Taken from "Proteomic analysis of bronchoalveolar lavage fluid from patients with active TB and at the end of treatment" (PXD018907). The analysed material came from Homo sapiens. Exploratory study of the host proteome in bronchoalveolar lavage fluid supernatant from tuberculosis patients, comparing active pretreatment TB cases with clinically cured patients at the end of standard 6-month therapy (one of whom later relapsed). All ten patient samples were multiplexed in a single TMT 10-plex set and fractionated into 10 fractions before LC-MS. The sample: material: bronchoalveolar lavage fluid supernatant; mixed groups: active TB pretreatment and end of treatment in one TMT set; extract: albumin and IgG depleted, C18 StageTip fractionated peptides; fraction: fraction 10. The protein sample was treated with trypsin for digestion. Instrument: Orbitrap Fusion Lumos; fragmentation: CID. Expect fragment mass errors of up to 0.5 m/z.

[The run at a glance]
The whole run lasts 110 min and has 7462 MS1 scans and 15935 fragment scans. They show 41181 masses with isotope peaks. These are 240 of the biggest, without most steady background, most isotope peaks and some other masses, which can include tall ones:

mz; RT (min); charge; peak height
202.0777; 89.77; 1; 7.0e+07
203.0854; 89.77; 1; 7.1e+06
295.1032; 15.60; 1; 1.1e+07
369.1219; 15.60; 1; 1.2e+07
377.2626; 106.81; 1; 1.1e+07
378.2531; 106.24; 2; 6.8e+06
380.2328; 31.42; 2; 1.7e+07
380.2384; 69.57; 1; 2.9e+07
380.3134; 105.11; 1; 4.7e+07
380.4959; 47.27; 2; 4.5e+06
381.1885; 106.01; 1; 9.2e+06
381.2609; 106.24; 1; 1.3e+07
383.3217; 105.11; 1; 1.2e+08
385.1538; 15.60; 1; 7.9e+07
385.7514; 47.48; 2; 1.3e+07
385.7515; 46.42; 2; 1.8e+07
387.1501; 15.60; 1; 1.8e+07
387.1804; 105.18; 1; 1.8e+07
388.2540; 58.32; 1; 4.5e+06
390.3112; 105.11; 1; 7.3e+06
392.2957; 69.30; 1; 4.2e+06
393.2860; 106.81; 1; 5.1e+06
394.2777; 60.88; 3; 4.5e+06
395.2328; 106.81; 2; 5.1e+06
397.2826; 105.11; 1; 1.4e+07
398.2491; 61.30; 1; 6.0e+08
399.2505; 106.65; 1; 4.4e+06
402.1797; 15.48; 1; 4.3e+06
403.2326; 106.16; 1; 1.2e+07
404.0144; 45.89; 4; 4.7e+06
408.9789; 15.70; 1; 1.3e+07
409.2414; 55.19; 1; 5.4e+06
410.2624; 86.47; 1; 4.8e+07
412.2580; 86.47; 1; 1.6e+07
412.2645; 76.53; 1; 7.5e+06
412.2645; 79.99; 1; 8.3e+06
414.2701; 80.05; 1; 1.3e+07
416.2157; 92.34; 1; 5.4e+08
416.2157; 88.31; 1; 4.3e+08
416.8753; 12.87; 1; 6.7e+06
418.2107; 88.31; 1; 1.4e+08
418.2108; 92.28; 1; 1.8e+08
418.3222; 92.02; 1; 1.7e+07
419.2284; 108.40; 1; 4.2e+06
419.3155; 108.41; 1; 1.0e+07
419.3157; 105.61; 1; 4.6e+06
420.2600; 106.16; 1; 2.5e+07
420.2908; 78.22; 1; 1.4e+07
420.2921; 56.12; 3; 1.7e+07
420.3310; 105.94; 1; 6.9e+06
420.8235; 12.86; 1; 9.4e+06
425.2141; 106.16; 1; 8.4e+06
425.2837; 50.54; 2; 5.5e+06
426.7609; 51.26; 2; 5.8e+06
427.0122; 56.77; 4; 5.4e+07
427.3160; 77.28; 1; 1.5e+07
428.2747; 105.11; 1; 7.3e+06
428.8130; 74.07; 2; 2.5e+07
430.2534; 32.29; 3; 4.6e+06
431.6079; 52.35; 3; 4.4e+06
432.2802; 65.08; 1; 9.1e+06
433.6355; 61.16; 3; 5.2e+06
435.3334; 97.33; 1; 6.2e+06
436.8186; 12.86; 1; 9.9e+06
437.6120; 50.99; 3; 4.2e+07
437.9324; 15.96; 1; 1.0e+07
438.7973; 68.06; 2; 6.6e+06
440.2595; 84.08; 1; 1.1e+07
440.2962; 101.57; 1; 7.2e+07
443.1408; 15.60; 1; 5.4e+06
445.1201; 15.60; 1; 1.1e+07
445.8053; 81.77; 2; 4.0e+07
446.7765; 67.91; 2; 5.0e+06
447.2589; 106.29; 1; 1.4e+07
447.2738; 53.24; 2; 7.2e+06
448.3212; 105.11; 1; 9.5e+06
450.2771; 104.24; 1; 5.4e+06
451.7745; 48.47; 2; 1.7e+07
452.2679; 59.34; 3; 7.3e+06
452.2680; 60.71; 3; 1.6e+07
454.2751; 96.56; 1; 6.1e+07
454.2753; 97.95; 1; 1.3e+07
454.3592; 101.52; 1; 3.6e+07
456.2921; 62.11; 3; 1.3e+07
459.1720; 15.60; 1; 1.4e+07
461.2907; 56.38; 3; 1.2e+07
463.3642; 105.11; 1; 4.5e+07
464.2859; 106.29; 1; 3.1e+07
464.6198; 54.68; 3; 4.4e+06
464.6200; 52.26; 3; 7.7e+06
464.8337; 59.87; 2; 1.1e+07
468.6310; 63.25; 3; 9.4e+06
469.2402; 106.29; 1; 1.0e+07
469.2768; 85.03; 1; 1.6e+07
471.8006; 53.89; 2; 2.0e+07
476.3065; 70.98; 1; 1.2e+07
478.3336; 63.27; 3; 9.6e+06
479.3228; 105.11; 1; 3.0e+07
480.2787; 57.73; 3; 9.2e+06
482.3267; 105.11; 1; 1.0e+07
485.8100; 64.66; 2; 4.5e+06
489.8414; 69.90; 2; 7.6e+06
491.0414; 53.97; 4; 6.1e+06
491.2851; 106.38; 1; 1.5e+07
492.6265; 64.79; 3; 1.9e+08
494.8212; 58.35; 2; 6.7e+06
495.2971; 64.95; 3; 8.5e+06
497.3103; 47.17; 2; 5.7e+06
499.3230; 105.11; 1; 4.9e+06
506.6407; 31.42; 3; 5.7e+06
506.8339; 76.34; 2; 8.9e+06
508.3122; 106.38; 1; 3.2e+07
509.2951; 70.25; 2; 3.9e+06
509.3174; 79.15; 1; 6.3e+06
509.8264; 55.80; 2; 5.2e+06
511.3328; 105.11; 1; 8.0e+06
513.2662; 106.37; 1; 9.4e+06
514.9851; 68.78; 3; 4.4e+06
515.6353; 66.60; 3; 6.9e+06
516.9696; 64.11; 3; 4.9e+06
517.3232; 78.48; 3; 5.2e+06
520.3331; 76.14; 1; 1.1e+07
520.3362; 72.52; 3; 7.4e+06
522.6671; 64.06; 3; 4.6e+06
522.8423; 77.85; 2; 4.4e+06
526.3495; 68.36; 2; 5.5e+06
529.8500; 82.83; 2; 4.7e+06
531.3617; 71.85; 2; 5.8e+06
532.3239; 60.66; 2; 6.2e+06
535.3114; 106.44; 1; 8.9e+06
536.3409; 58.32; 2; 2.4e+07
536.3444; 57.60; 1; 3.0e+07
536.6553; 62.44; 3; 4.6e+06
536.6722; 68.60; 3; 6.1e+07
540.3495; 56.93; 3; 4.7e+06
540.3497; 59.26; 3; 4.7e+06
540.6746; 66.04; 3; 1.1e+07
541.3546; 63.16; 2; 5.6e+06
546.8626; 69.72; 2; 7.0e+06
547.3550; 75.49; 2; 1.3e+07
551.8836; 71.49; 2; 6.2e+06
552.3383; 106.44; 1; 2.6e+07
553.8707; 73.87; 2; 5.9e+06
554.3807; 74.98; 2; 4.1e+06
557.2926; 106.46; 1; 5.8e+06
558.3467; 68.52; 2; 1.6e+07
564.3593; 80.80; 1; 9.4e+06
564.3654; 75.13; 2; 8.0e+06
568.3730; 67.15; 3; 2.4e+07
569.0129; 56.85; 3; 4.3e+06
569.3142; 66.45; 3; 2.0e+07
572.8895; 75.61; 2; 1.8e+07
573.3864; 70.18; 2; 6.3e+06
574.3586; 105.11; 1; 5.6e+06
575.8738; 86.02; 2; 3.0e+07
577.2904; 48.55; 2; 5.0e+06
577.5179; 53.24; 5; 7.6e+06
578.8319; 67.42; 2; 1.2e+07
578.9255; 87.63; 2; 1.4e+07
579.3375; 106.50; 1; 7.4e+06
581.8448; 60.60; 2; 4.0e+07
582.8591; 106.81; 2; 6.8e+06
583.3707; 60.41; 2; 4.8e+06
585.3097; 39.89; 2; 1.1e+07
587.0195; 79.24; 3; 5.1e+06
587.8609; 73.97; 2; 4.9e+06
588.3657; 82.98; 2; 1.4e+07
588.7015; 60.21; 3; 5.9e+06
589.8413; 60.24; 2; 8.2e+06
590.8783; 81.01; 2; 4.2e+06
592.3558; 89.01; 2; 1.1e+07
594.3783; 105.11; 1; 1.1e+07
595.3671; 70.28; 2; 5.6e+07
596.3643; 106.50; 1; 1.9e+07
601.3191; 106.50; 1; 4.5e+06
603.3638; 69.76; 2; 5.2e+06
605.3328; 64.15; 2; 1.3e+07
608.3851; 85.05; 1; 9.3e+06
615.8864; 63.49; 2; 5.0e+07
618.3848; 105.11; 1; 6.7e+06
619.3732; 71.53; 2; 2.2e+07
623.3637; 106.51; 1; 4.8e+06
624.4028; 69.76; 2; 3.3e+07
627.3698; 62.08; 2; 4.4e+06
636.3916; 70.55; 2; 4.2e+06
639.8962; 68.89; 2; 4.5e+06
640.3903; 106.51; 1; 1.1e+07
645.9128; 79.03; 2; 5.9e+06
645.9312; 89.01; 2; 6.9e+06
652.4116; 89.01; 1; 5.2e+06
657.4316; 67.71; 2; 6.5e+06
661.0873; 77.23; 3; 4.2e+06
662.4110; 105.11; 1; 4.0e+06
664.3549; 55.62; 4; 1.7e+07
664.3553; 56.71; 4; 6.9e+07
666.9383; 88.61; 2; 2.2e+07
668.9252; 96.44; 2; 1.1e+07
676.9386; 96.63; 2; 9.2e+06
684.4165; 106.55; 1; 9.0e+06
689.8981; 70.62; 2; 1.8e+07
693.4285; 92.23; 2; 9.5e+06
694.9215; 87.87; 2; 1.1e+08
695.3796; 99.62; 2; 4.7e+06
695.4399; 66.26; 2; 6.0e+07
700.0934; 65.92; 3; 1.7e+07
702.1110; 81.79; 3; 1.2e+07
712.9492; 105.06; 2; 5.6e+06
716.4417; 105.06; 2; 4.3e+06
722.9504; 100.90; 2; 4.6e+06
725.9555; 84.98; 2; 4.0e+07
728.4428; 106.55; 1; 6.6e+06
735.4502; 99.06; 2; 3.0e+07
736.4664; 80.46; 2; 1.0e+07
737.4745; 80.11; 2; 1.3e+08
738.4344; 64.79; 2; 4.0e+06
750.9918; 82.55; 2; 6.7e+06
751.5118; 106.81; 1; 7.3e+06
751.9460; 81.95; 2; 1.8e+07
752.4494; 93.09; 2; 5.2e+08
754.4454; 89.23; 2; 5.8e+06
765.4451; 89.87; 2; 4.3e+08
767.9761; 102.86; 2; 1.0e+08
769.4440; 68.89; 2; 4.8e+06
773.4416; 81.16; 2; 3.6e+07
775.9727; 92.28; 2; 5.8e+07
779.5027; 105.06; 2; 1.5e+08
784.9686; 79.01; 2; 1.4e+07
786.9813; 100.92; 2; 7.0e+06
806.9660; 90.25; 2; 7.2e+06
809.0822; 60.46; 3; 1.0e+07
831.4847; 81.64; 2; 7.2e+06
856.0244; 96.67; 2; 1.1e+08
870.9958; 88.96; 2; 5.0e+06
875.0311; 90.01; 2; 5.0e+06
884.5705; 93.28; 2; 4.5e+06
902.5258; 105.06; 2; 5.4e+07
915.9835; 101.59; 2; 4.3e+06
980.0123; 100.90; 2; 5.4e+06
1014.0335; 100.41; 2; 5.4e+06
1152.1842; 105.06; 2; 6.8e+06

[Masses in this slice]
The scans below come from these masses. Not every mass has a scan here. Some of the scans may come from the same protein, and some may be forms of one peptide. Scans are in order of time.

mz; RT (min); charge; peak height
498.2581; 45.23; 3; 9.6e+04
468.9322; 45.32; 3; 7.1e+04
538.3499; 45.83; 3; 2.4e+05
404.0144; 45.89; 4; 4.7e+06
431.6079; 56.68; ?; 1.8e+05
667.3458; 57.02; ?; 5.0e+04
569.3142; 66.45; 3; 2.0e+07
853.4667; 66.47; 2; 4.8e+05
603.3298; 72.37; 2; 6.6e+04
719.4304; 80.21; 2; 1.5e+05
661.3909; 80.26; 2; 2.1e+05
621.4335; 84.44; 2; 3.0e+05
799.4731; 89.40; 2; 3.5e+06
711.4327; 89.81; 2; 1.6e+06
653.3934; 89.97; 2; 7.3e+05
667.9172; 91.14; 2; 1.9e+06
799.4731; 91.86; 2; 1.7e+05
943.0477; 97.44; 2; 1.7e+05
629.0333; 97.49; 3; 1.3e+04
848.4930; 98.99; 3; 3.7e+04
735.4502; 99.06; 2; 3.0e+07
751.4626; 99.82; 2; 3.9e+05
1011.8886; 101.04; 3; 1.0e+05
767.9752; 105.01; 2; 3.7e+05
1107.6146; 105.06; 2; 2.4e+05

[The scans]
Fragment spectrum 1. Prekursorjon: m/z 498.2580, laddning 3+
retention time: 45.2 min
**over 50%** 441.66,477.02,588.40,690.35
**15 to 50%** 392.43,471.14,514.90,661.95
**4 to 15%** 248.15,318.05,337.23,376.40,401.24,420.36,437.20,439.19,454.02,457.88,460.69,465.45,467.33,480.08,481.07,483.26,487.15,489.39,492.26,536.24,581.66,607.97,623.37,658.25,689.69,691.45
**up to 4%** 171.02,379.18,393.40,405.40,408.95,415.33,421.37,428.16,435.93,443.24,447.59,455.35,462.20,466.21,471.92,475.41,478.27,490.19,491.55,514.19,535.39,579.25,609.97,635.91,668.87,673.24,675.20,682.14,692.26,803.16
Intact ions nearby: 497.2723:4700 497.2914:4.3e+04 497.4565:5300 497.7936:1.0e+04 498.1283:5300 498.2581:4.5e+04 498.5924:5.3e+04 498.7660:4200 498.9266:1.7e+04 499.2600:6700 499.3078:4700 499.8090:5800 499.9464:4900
Proposed peptide: LGM[+15.9949]FNIQHC[+57.0215]K[+229.1629]
Match probability: 99%
Alternative assignments: none in contention
Protein: Alpha-1-antitrypsin (SERPINA1, P01009)
Matched peaks: 171.02: b2, 318.05: b3, 376.40: y1, 401.24: y4++, 441.66: y8+++, 457.88: y5++, 460.69: y9+++, 465.45: b4, 514.90: y6++, 536.24: y2, 579.25: b5, 588.40: y7++, 661.95: y8++, 673.24: y3, 690.35: y9++

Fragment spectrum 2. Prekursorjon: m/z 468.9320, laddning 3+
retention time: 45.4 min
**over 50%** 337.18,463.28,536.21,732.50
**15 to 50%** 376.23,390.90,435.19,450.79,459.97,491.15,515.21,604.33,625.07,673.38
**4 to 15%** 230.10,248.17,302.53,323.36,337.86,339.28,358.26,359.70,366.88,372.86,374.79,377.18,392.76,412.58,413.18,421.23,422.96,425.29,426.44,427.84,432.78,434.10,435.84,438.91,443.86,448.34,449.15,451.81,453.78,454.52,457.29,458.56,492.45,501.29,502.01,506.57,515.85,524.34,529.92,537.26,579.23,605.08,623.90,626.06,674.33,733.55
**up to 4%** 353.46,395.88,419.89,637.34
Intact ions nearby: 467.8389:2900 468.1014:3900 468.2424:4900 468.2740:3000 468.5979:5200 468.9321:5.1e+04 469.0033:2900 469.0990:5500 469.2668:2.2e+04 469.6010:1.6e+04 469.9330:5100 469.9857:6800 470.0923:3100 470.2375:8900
Relative to scan 1, the neutral mass is about 87.98 Da lighter. Shared peaks include scan 1's y1, y2 and y3. Moved by the same mass: that scan's b5 to 491.15 (b2 here).
Proposed peptide: [+229.1629]-FNIQHC[+57.0215]K[+229.1629]
Match probability: 99%
Alternative assignments: none in contention
Protein: Alpha-1-antitrypsin (SERPINA1, P01009)
Matched peaks: 337.18: y3++, 376.23: y1, 426.44: b5-H2O++, 435.19: b5++, 491.15: b2, 515.21: b6++ or y6++, 536.21: y2, 537.26: y2 M+1, 604.33: b3, 673.38: y3, 674.33: y3 M+1, 732.50: b4, 733.55: b4 M+1

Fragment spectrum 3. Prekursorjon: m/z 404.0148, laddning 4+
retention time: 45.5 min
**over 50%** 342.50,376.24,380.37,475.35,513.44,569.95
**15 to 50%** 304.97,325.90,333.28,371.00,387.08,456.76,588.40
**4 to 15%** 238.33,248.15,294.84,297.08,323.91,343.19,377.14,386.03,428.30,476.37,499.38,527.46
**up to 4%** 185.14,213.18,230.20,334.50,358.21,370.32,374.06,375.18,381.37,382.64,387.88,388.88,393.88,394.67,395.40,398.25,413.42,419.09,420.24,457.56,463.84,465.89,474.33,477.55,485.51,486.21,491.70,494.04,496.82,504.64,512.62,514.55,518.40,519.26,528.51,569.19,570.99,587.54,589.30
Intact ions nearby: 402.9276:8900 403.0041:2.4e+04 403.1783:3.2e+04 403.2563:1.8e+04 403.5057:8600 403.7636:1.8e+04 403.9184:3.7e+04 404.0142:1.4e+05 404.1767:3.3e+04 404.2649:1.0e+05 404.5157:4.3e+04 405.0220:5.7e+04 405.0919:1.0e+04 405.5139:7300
Proposed peptide: [+229.1629]-FVLHAVQLVK[+229.1629] as its M+1 isotope
Match probability: 80%
Alternative assignments: another sequence or form (confidence 20%)
Protein: Tripeptidyl-peptidase 2 (TPP2, P29144), if the peptide is right
Matched peaks: 238.33: y2++, 294.84: y3++, 376.24: y1, 475.35: y2, 588.40: y3

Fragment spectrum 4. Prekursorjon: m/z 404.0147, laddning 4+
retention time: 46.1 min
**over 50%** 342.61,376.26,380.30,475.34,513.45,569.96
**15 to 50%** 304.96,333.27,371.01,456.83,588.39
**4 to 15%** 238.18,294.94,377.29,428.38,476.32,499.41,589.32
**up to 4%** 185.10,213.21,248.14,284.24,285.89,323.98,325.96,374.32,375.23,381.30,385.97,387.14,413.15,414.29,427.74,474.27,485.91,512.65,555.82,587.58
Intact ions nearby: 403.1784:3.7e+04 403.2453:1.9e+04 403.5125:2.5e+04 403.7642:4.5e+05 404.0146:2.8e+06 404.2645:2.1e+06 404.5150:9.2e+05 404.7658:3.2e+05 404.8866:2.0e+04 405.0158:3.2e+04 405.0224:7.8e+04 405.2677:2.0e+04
Proposed peptide: [+229.1629]-FVLHAVQLVK[+229.1629] as its M+1 isotope
Match probability: 90%
Alternative assignments: none in contention
Protein: Tripeptidyl-peptidase 2 (TPP2, P29144)
Matched peaks: 238.18: y2++, 376.26: y1, 475.34: y2, 588.39: y3

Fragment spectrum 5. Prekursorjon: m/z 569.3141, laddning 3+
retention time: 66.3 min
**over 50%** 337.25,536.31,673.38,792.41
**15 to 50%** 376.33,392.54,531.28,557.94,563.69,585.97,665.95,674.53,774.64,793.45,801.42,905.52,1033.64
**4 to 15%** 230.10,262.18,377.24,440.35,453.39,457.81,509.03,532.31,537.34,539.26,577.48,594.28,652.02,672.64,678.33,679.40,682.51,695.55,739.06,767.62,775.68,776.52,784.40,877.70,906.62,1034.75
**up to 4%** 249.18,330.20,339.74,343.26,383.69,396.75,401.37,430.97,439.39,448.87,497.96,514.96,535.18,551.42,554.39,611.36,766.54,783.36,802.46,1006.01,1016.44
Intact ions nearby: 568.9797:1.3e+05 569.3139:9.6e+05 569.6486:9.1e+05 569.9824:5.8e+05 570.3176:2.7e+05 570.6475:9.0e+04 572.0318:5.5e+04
Relative to scan 1, this peptide measures about 213.17 Da heavier. Shared peaks include scan 1's y1, y2, y3, y5++ and y6++. Shifted by that mass: scan 1's b3 to 531.28, b4 to 678.33, b5 to 792.41.
Proposed peptide: [+229.1629]-LGMFNIQHC[+57.0215]K[+229.1629]
Match probability: 99%
Alternative assignments: none in contention
Protein: Alpha-1-antitrypsin (SERPINA1, P01009)
Matched peaks: 337.25: y3++, 343.26: b1, 376.33: y1, 377.24: y1 M+1, 392.54: y7+++, 396.75: b5++, 453.39: b6++, 457.81: y5++, 514.96: y6++, 531.28: b3, 532.31: b3 M+1, 536.31: y2, 537.34: y2 M+1, 563.69: p-H2O+++, 585.97: b8++, 665.95: b9++, 673.38: y3, 674.53: y3 M+1, 678.33: b4, 679.40: b4 M+1, 682.51: y9++, 784.40: y4-NH3, 792.41: b5, 793.45: b5 M+1, 801.42: y4, 802.46: y4 M+1, 905.52: b6, 906.62: b6 M+1, 1033.64: b7, 1034.75: b7 M+1

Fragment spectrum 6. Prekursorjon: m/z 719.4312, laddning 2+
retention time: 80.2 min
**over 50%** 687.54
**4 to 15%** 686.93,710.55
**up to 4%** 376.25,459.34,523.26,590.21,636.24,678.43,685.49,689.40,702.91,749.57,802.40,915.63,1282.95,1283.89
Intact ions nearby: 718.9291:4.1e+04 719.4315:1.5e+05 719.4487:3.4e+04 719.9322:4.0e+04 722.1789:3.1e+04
Proposed peptide: [+229.1629]-SSWVLLM[+15.9949]K[+229.1629]
Match probability: 90%
Alternative assignments: none in contention
Protein: Alpha-1-antitrypsin (SERPINA1, P01009)
Matched peaks: 523.26: y2, 689.40: b4, 710.55: p-H2O++, 802.40: b5, 915.63: b6

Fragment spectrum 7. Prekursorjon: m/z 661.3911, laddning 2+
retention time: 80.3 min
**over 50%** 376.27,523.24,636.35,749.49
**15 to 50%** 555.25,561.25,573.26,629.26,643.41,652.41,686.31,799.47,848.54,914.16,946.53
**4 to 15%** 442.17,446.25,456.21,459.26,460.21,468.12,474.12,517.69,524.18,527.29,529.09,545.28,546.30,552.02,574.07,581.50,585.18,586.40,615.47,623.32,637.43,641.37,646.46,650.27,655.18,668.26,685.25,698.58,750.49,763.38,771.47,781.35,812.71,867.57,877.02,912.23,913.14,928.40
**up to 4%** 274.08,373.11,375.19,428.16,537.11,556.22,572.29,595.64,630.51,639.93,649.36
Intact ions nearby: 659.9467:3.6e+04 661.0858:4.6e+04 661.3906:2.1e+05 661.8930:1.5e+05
Relative to scan 6, this peptide measures about 116.08 Da lighter. Shared peaks include scan 6's y2. Moved by the same mass: scan 6's b4 to 573.26 (b5 here), b5 to 686.31 (b6 here), b6 to 799.47 (b7 here).
Proposed peptide: LSSWVLLM[+15.9949]K[+229.1629]
Match probability: 99%
Alternative assignments: none in contention
Protein: Alpha-1-antitrypsin (SERPINA1, P01009)
Matched peaks: 375.19: y4++, 376.27: y1, 446.25: a4, 456.21: b4-H2O, 523.24: y2, 524.18: y2 M+1, 545.28: a5, 555.25: b5-H2O, 556.22: b5-H2O M+1, 561.25: y7++, 573.26: b5, 574.07: b5 M+1, 636.35: y3, 637.43: y3 M+1, 652.41: p-H2O++, 686.31: b6, 749.49: y4, 750.49: y4 M+1, 771.47: a7, 799.47: b7, 848.54: y5, 928.40: b8-H2O, 946.53: b8

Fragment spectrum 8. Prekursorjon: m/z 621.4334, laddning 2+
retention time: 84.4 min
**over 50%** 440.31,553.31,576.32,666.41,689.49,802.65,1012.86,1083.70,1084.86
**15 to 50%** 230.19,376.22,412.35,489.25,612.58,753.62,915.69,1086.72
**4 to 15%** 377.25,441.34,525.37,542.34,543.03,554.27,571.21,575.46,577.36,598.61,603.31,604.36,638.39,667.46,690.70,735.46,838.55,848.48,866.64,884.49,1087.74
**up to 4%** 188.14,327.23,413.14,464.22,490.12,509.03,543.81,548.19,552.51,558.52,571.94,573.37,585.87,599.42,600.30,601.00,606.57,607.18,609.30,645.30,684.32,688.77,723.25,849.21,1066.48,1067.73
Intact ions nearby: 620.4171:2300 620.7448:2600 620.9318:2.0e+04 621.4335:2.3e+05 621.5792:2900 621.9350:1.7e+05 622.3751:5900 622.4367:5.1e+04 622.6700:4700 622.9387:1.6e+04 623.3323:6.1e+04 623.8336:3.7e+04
Proposed peptide: [+229.1629]-PILISLK[+229.1629]
Match probability: 98%
Alternative assignments: none in contention
Protein: Coronin-1C (CORO1C, Q9ULV4) (or a close relative)
Matched peaks: 327.23: b1, 376.22: y1, 377.25: y1 M+1, 412.35: a2, 440.31: b2, 441.34: b2 M+1, 489.25: y2, 490.12: y2 M+1, 525.37: a3, 553.31: b3, 554.27: b3 M+1, 558.52: y3-H2O, 576.32: y3, 577.36: y3 M+1, 612.58: p-H2O++, 666.41: b4, 667.46: b4 M+1, 689.49: y4, 735.46: b5-H2O, 753.62: b5, 802.65: y5, 848.48: b6-H2O, 866.64: b6, 915.69: y6

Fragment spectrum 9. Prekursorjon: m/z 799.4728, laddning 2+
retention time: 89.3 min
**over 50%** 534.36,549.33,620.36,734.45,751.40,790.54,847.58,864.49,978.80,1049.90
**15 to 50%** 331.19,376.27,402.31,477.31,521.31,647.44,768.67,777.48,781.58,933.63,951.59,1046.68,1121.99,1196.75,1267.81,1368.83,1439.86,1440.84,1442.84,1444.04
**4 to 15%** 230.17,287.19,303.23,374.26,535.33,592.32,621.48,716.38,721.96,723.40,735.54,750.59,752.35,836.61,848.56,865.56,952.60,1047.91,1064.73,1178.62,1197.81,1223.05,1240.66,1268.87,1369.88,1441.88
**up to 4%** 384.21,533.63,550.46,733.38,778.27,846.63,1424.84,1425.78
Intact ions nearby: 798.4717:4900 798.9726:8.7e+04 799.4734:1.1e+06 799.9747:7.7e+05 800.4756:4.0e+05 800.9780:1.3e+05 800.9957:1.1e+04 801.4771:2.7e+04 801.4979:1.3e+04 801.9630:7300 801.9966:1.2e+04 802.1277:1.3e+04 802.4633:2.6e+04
Proposed peptide: [+229.1629]-TAFAMLSLGTK[+229.1629]
Match probability: 99%
Alternative assignments: none in contention
Protein: Alpha-1-antitrypsin (SERPINA1, P01009)
Matched peaks: 303.23: a1, 331.19: b1, 374.26: a2, 376.27: y1, 384.21: b2-H2O, 402.31: b2, 477.31: y2, 521.31: a3, 534.36: y3, 535.33: y3 M+1, 549.33: b3, 550.46: b3 M+1, 592.32: a4, 620.36: b4, 621.48: b4 M+1, 647.44: y4, 716.38: y5-H2O, 723.40: a5, 733.38: b5-H2O, 734.45: y5, 735.54: y5 M+1, 751.40: b5, 752.35: b5 M+1, 790.54: p-H2O++, 846.63: b6-H2O, 847.58: y6, 848.56: y6 M+1, 864.49: b6, 865.56: b6 M+1, 933.63: b7-H2O, 951.59: b7, 952.60: b7 M+1, 1046.68: b8-H2O, 1064.73: b8, 1178.62: y9-H2O, 1196.75: y9, 1197.81: y9 M+1, 1267.81: y10, 1268.87: y10 M+1

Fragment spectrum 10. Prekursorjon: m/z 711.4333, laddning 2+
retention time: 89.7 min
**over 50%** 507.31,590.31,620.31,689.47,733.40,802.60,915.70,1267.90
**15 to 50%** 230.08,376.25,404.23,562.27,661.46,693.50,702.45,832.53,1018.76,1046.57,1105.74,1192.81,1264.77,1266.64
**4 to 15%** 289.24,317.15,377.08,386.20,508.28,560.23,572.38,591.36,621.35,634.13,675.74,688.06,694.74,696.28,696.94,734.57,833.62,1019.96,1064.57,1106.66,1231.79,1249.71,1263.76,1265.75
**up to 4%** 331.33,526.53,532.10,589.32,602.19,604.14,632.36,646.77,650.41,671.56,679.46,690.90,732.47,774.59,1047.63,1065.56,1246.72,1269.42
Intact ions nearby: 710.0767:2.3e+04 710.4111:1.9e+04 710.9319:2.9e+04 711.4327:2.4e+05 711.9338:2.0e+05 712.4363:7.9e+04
Against scan 6, the neutral mass is about 16.00 Da lighter. The peaks in common include scan 6's b4, b5 and b6. Moved by the same mass: that scan's y2 to 507.31.
Proposed peptide: [+229.1629]-SSWVLLMK[+229.1629]
Match probability: 99%
Alternative assignments: none in contention
Protein: Alpha-1-antitrypsin (SERPINA1, P01009)
Matched peaks: 289.24: a1, 317.15: b1, 376.25: y1 or a2, 386.20: b2-H2O, 404.23: b2, 507.31: y2, 508.28: y2 M+1, 562.27: a3, 572.38: b3-H2O, 590.31: b3, 591.36: b3 M+1, 620.31: y3, 621.35: y3 M+1, 661.46: a4, 671.56: b4-H2O, 689.47: b4, 702.45: p-H2O++, 733.40: y4, 734.57: y4 M+1, 802.60: b5, 832.53: y5, 833.62: y5 M+1, 915.70: b6, 1018.76: y6, 1046.57: b7, 1047.63: b7 M+1, 1105.74: y7, 1106.66: y7 M+1

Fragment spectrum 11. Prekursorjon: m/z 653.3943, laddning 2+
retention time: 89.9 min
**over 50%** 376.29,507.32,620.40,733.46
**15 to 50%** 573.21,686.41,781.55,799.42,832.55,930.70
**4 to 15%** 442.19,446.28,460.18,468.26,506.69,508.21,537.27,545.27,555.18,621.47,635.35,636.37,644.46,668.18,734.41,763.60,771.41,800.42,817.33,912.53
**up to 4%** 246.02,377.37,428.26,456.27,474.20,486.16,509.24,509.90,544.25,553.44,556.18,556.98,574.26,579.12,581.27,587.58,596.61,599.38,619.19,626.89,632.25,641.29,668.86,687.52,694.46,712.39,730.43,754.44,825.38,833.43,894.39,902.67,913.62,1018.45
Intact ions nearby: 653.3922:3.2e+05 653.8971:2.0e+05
Compared with scan 7, this peptide measures about 15.99 Da lighter. Shared peaks include scan 7's b5, b6, b7 and y1. Shifted by that mass: scan 7's b8 to 930.70, y2 to 507.32, y3 to 620.40, y4 to 733.46, y5 to 832.55.
Proposed peptide: LSSWVLLMK[+229.1629]
Match probability: 99%
Alternative assignments: none in contention
Protein: Alpha-1-antitrypsin (SERPINA1, P01009)
Matched peaks: 376.29: y1, 377.37: y1 M+1, 446.28: a4, 456.27: b4-H2O, 474.20: b4, 507.32: y2, 508.21: y2 M+1, 509.90: y6++, 545.27: a5, 553.44: y7++, 555.18: b5-H2O, 556.18: b5-H2O M+1, 573.21: b5, 574.26: b5 M+1, 620.40: y3, 621.47: y3 M+1, 644.46: p-H2O++, 686.41: b6, 687.52: b6 M+1, 733.46: y4, 734.41: y4 M+1, 781.55: b7-H2O, 799.42: b7, 800.42: b7 M+1, 832.55: y5, 833.43: y5 M+1, 912.53: b8-H2O, 913.62: b8-H2O M+1, 930.70: b8

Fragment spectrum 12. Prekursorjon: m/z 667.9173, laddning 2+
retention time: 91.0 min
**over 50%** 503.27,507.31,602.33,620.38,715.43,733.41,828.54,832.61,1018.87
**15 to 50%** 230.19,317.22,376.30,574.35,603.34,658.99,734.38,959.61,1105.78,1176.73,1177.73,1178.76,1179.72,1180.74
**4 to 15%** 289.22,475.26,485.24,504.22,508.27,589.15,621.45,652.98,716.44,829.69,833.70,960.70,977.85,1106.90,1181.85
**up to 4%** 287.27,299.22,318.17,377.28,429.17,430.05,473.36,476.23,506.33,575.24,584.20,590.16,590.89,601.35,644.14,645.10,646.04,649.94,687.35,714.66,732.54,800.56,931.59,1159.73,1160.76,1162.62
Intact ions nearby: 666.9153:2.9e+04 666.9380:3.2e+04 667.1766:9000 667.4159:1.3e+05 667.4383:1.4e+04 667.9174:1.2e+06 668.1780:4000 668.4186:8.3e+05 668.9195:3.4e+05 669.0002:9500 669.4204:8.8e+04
Relative to scan 11, this peptide measures about 29.05 Da heavier. The peaks in common include scan 11's y1, y2, y3, y4 and y5. Moved by the same mass: scan 11's b4 to 503.27 (b2 here), b5 to 602.33 (b3 here), b6 to 715.43 (b4 here), b7 to 828.54 (b5 here), b8 to 959.61 (b6 here).
Proposed peptide: [+229.1629]-SWVLLMK[+229.1629]
Match probability: 99%
Alternative assignments: none in contention
Protein: Alpha-1-antitrypsin (SERPINA1, P01009)
Matched peaks: 289.22: a1, 317.22: b1, 376.30: y1, 377.28: y1 M+1, 475.26: a2, 485.24: b2-H2O, 503.27: b2, 504.22: b2 M+1, 507.31: y2, 508.27: y2 M+1, 574.35: a3, 584.20: b3-H2O, 602.33: b3, 620.38: y3, 621.45: y3 M+1, 658.99: p-H2O++, 687.35: a4, 715.43: b4, 733.41: y4, 734.38: y4 M+1, 800.56: a5, 828.54: b5, 829.69: b5 M+1, 832.61: y5, 833.70: y5 M+1, 931.59: a6, 959.61: b6, 960.70: b6 M+1

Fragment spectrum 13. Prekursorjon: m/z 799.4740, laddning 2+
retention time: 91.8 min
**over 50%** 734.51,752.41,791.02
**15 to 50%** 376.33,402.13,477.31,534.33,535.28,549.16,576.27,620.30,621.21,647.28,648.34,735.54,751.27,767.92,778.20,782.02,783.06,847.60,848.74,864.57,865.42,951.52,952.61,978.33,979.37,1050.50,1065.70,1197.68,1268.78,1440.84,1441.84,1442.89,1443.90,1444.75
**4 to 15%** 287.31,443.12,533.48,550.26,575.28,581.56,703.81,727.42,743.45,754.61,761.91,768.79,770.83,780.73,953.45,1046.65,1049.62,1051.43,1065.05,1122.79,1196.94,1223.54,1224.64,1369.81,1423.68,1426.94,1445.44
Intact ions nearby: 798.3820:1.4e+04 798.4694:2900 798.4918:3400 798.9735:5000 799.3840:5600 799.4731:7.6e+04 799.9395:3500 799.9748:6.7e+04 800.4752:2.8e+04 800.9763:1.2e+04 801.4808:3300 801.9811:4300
The same precursor as scan 9, but 2 min later. Recurring here: scan 9's b6, b7, y1, y2, y3, y4, y5 and y6.
Proposed peptide: [+229.1629]-TAFAMLSLGTK[+229.1629]
Match probability: 99%
Alternative assignments: none in contention
Protein: Alpha-1-antitrypsin (SERPINA1, P01009)
Matched peaks: 376.33: y1, 402.13: b2, 477.31: y2, 534.33: y3, 549.16: b3, 550.26: b3 M+1, 620.30: b4, 621.21: b4 M+1, 647.28: y4, 734.51: y5, 751.27: b5, 847.60: y6, 864.57: b6, 951.52: b7, 978.33: y7, 1046.65: b8-H2O, 1049.62: y8

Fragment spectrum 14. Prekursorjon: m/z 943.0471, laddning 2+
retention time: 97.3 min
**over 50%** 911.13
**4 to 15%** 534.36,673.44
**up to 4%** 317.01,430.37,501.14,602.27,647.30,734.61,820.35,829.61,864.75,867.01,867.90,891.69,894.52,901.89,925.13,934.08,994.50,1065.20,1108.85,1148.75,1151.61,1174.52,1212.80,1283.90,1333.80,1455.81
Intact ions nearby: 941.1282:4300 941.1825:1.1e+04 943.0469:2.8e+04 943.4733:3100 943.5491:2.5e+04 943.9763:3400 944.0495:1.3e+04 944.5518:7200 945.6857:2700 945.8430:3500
Relative to scan 13, the neutral mass is about 287.15 Da heavier. Recurring here: that scan's y3, y4 and y5. Shifted by that mass: scan 13's b6 to 1151.61 (b9 here).
Proposed peptide: [+229.1629]-SIATAFAM[+15.9949]LSLGTK[+229.1629]
Match probability: 99%
Alternative assignments: none in contention
Protein: Alpha-1-antitrypsin (SERPINA1, P01009)
Matched peaks: 430.37: b2, 501.14: b3, 534.36: y3, 647.30: y4, 673.44: b5, 734.61: y5, 820.35: b6, 891.69: b7, 934.08: p-H2O++, 994.50: y7, 1151.61: b9, 1212.80: y9, 1333.80: b11-H2O, 1455.81: y12

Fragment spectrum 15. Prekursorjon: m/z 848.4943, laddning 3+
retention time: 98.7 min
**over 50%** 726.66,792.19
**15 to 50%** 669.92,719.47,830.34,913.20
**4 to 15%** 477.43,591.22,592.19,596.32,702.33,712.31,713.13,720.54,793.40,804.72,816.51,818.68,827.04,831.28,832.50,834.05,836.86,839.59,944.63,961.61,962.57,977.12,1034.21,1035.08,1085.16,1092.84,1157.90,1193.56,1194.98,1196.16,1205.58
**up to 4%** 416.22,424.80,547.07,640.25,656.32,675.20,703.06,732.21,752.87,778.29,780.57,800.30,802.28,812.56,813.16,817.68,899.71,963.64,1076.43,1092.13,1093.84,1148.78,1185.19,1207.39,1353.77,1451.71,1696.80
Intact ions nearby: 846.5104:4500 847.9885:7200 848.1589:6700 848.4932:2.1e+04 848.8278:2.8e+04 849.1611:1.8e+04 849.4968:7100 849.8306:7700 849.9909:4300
Proposed peptide: [+229.1629]-FNK[+229.1629]PFVFLMIEQNTK[+229.1629]
Match probability: 99%
Alternative assignments: none in contention
Protein: Alpha-1-antitrypsin (SERPINA1, P01009)
Matched peaks: 477.43: y2, 591.22: y3, 592.19: y3 M+1, 596.32: b6++, 669.92: b7++, 719.47: y4, 720.54: y4 M+1, 726.66: y10++ or b8++, 792.19: b9++, 830.34: y5-H2O or b3-H2O, 913.20: b11++, 944.63: y6-NH3, 961.61: y6, 962.57: y6 M+1, 977.12: b12++, 1034.21: b13++, 1205.58: y8

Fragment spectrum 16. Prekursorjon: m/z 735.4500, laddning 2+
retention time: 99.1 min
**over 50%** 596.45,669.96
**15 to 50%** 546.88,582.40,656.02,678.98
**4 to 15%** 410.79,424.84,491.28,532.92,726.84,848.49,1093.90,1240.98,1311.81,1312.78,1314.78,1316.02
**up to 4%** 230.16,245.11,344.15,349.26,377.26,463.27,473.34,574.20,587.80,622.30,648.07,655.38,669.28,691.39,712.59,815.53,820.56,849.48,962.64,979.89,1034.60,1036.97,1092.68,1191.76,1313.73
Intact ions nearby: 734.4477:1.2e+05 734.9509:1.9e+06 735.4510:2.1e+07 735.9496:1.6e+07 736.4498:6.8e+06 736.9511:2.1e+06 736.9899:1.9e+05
Proposed peptide: [+229.1629]-FNK[+229.1629]PFVFL
Match probability: 99%
Alternative assignments: none in contention
Protein: Alpha-1-antitrypsin (SERPINA1, P01009)
Matched peaks: 349.26: a1, 377.26: b1, 491.28: b2, 546.88: b5++, 596.45: b6++, 622.30: y5, 669.96: b7++, 820.56: a3, 848.49: b3, 849.48: b3 M+1, 1092.68: b5, 1093.90: y7, 1191.76: b6

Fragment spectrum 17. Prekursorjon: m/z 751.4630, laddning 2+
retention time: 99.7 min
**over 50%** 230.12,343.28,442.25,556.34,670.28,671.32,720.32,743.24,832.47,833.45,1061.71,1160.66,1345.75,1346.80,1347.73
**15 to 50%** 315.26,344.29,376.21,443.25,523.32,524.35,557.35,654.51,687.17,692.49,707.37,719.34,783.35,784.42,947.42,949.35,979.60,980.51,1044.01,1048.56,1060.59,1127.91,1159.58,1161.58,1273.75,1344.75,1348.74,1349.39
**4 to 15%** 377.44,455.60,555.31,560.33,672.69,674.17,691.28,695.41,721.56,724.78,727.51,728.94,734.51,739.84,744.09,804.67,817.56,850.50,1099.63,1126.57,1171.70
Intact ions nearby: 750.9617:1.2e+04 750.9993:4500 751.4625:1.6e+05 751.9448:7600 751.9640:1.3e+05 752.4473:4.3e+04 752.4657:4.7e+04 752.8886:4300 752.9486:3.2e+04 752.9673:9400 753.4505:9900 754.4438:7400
Proposed peptide: [+229.1629]-LVNYIFFK[+229.1629]
Match probability: 99%
Alternative assignments: none in contention
Protein: Alpha-1-antitrypsin (SERPINA1, P01009) (or a close relative)
Matched peaks: 315.26: a1, 343.28: b1, 376.21: y1, 442.25: b2, 523.32: y2, 556.34: b3, 557.35: b3 M+1, 670.28: y3, 671.32: y3 M+1, 719.34: b4, 783.35: y4, 832.47: b5, 979.60: b6, 1060.59: y6, 1126.57: b7, 1159.58: y7

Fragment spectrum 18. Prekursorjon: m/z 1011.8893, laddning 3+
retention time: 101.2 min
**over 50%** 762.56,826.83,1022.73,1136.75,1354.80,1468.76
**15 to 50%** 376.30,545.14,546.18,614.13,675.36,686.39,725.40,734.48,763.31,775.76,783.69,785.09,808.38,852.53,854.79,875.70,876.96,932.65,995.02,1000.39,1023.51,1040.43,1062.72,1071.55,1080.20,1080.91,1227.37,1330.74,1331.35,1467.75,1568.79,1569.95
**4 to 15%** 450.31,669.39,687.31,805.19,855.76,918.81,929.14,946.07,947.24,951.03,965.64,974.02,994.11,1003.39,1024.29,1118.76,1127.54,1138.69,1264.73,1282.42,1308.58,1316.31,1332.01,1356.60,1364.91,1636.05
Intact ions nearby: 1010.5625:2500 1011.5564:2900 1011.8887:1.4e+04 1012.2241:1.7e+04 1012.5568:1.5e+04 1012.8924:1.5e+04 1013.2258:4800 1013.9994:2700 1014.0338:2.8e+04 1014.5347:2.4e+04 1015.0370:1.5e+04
Proposed peptide: [+229.1629]-TLNQPDSQLQLTTGN[+0.9840]GLFLSEGLK[+229.1629]
Match probability: 98%
Alternative assignments: none in contention
Protein: Alpha-1-antitrypsin (SERPINA1, P01009)
Matched peaks: 376.30: y1, 614.13: b9++, 669.39: b4-NH3, 675.36: y4, 686.39: b4, 687.31: b4 M+1, 762.56: y5, 783.69: b5 or y13++, 785.09: b12++, 826.83: b13-H2O++, 875.70: y6, 1022.73: y7, 1080.20: b18++, 1118.76: y8-NH3, 1136.75: b19++, 1354.80: b10, 1364.91: y11, 1467.75: b11, 1568.79: b12, 1569.95: b12 M+1

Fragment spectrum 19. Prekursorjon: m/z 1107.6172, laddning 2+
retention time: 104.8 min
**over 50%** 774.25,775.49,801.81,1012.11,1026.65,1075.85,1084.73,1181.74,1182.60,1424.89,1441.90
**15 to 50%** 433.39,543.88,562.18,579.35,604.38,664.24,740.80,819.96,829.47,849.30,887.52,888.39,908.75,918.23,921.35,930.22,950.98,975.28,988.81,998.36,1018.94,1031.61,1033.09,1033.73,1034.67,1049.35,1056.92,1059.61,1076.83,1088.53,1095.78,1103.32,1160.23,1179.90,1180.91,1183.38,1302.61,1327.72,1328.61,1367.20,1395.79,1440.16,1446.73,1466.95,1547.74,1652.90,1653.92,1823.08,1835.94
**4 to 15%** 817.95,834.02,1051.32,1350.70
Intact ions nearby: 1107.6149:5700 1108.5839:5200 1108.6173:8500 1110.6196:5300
Proposed peptide: [+229.1629]-YLGNATAIFFLPDEGK[+229.1629]
Match probability: 99%
Alternative assignments: none in contention
Protein: Alpha-1-antitrypsin (SERPINA1, P01009)
Matched peaks: 433.39: y2, 562.18: y3, 774.25: y5, 887.52: y6, 888.39: y6 M+1, 1033.73: b8, 1034.67: y7, 1180.91: b9, 1181.74: y8, 1182.60: y8 M+1, 1327.72: b10, 1328.61: b10 M+1, 1466.95: y11, 1652.90: b13

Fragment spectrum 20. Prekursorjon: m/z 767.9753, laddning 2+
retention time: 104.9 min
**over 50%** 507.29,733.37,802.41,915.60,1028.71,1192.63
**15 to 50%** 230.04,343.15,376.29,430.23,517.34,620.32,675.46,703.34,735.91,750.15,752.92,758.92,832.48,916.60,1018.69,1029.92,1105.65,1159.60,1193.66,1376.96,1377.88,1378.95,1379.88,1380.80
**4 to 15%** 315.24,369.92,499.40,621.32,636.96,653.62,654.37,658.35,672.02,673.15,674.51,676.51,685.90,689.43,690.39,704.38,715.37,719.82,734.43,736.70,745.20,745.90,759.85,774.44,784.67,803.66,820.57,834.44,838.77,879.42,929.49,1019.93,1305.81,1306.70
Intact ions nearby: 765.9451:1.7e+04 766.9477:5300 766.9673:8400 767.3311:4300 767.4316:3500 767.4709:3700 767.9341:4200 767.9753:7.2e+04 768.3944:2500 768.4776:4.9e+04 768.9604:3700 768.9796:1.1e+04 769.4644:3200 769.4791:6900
Relative to scan 11, this peptide measures about 229.16 Da heavier. Recurring here: that scan's y1, y2, y3, y4 and y5. Shifted by that mass: scan 11's b4 to 703.34, b5 to 802.41, b6 to 915.60, b7 to 1028.71, b8 to 1159.60.
Proposed peptide: [+229.1629]-LSSWVLLMK[+229.1629]
Match probability: 99%
Alternative assignments: none in contention
Protein: Alpha-1-antitrypsin (SERPINA1, P01009)
Matched peaks: 315.24: a1, 343.15: b1, 376.29: y1, 430.23: b2, 499.40: b3-H2O, 507.29: y2, 517.34: b3, 620.32: y3, 621.32: y3 M+1, 703.34: b4, 704.38: b4 M+1, 715.37: y4-H2O, 733.37: y4, 734.43: y4 M+1, 758.92: p-H2O++, 774.44: a5, 802.41: b5, 832.48: y5, 915.60: b6, 916.60: b6 M+1, 1018.69: y6, 1028.71: b7, 1105.65: y7, 1159.60: b8, 1192.63: y8, 1193.66: y8 M+1

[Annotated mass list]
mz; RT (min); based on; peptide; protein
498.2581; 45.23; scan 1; LGM[+15.9949]FNIQHC[+57.0215]K[+229.1629]; SERPINA1
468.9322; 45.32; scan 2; [+229.1629]-FNIQHC[+57.0215]K[+229.1629]; SERPINA1
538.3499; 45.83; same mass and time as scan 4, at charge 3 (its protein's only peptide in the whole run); [+229.1629]-FVLHAVQLVK[+229.1629] as its M+1 isotope; TPP2 (rests on one peptide)
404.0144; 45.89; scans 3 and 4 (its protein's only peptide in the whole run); [+229.1629]-FVLHAVQLVK[+229.1629] as its M+1 isotope; TPP2 (rests on one peptide)
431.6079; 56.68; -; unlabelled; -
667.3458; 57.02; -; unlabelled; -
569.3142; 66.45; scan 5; [+229.1629]-LGMFNIQHC[+57.0215]K[+229.1629]; SERPINA1
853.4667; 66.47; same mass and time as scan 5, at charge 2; [+229.1629]-LGMFNIQHC[+57.0215]K[+229.1629]; SERPINA1
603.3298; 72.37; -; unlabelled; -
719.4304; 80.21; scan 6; [+229.1629]-SSWVLLM[+15.9949]K[+229.1629]; SERPINA1
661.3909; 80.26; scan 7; LSSWVLLM[+15.9949]K[+229.1629]; SERPINA1
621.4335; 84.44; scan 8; [+229.1629]-PILISLK[+229.1629]; CORO1C (or a close relative)
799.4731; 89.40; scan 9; [+229.1629]-TAFAMLSLGTK[+229.1629]; SERPINA1
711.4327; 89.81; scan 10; [+229.1629]-SSWVLLMK[+229.1629]; SERPINA1
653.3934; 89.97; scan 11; LSSWVLLMK[+229.1629]; SERPINA1
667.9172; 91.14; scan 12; [+229.1629]-SWVLLMK[+229.1629]; SERPINA1
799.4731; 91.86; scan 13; [+229.1629]-TAFAMLSLGTK[+229.1629]; SERPINA1
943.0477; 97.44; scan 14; [+229.1629]-SIATAFAM[+15.9949]LSLGTK[+229.1629]; SERPINA1
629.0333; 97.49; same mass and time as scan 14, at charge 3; [+229.1629]-SIATAFAM[+15.9949]LSLGTK[+229.1629]; SERPINA1
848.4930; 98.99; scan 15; [+229.1629]-FNK[+229.1629]PFVFLMIEQNTK[+229.1629]; SERPINA1
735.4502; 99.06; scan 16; [+229.1629]-FNK[+229.1629]PFVFL; SERPINA1
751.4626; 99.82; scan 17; [+229.1629]-LVNYIFFK[+229.1629]; SERPINA1 (or a close relative)
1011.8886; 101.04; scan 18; [+229.1629]-TLNQPDSQLQLTTGN[+0.9840]GLFLSEGLK[+229.1629]; SERPINA1
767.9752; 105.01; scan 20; [+229.1629]-LSSWVLLMK[+229.1629]; SERPINA1
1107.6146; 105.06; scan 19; [+229.1629]-YLGNATAIFFLPDEGK[+229.1629]; SERPINA1

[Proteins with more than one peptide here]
- Scans 1, 2, 5, 6, 7, 9, 10, 11, 12, 13, 14, 15, 16, 17, 18, 19 and 20: 12 peptides of Alpha-1-antitrypsin (SERPINA1, P01009). These scans cover residues 80-93, 126-149, 208-215, 248-257, 259-283 and 390-404 of its 418 residues. 1 of the peptides could also come from a close relative.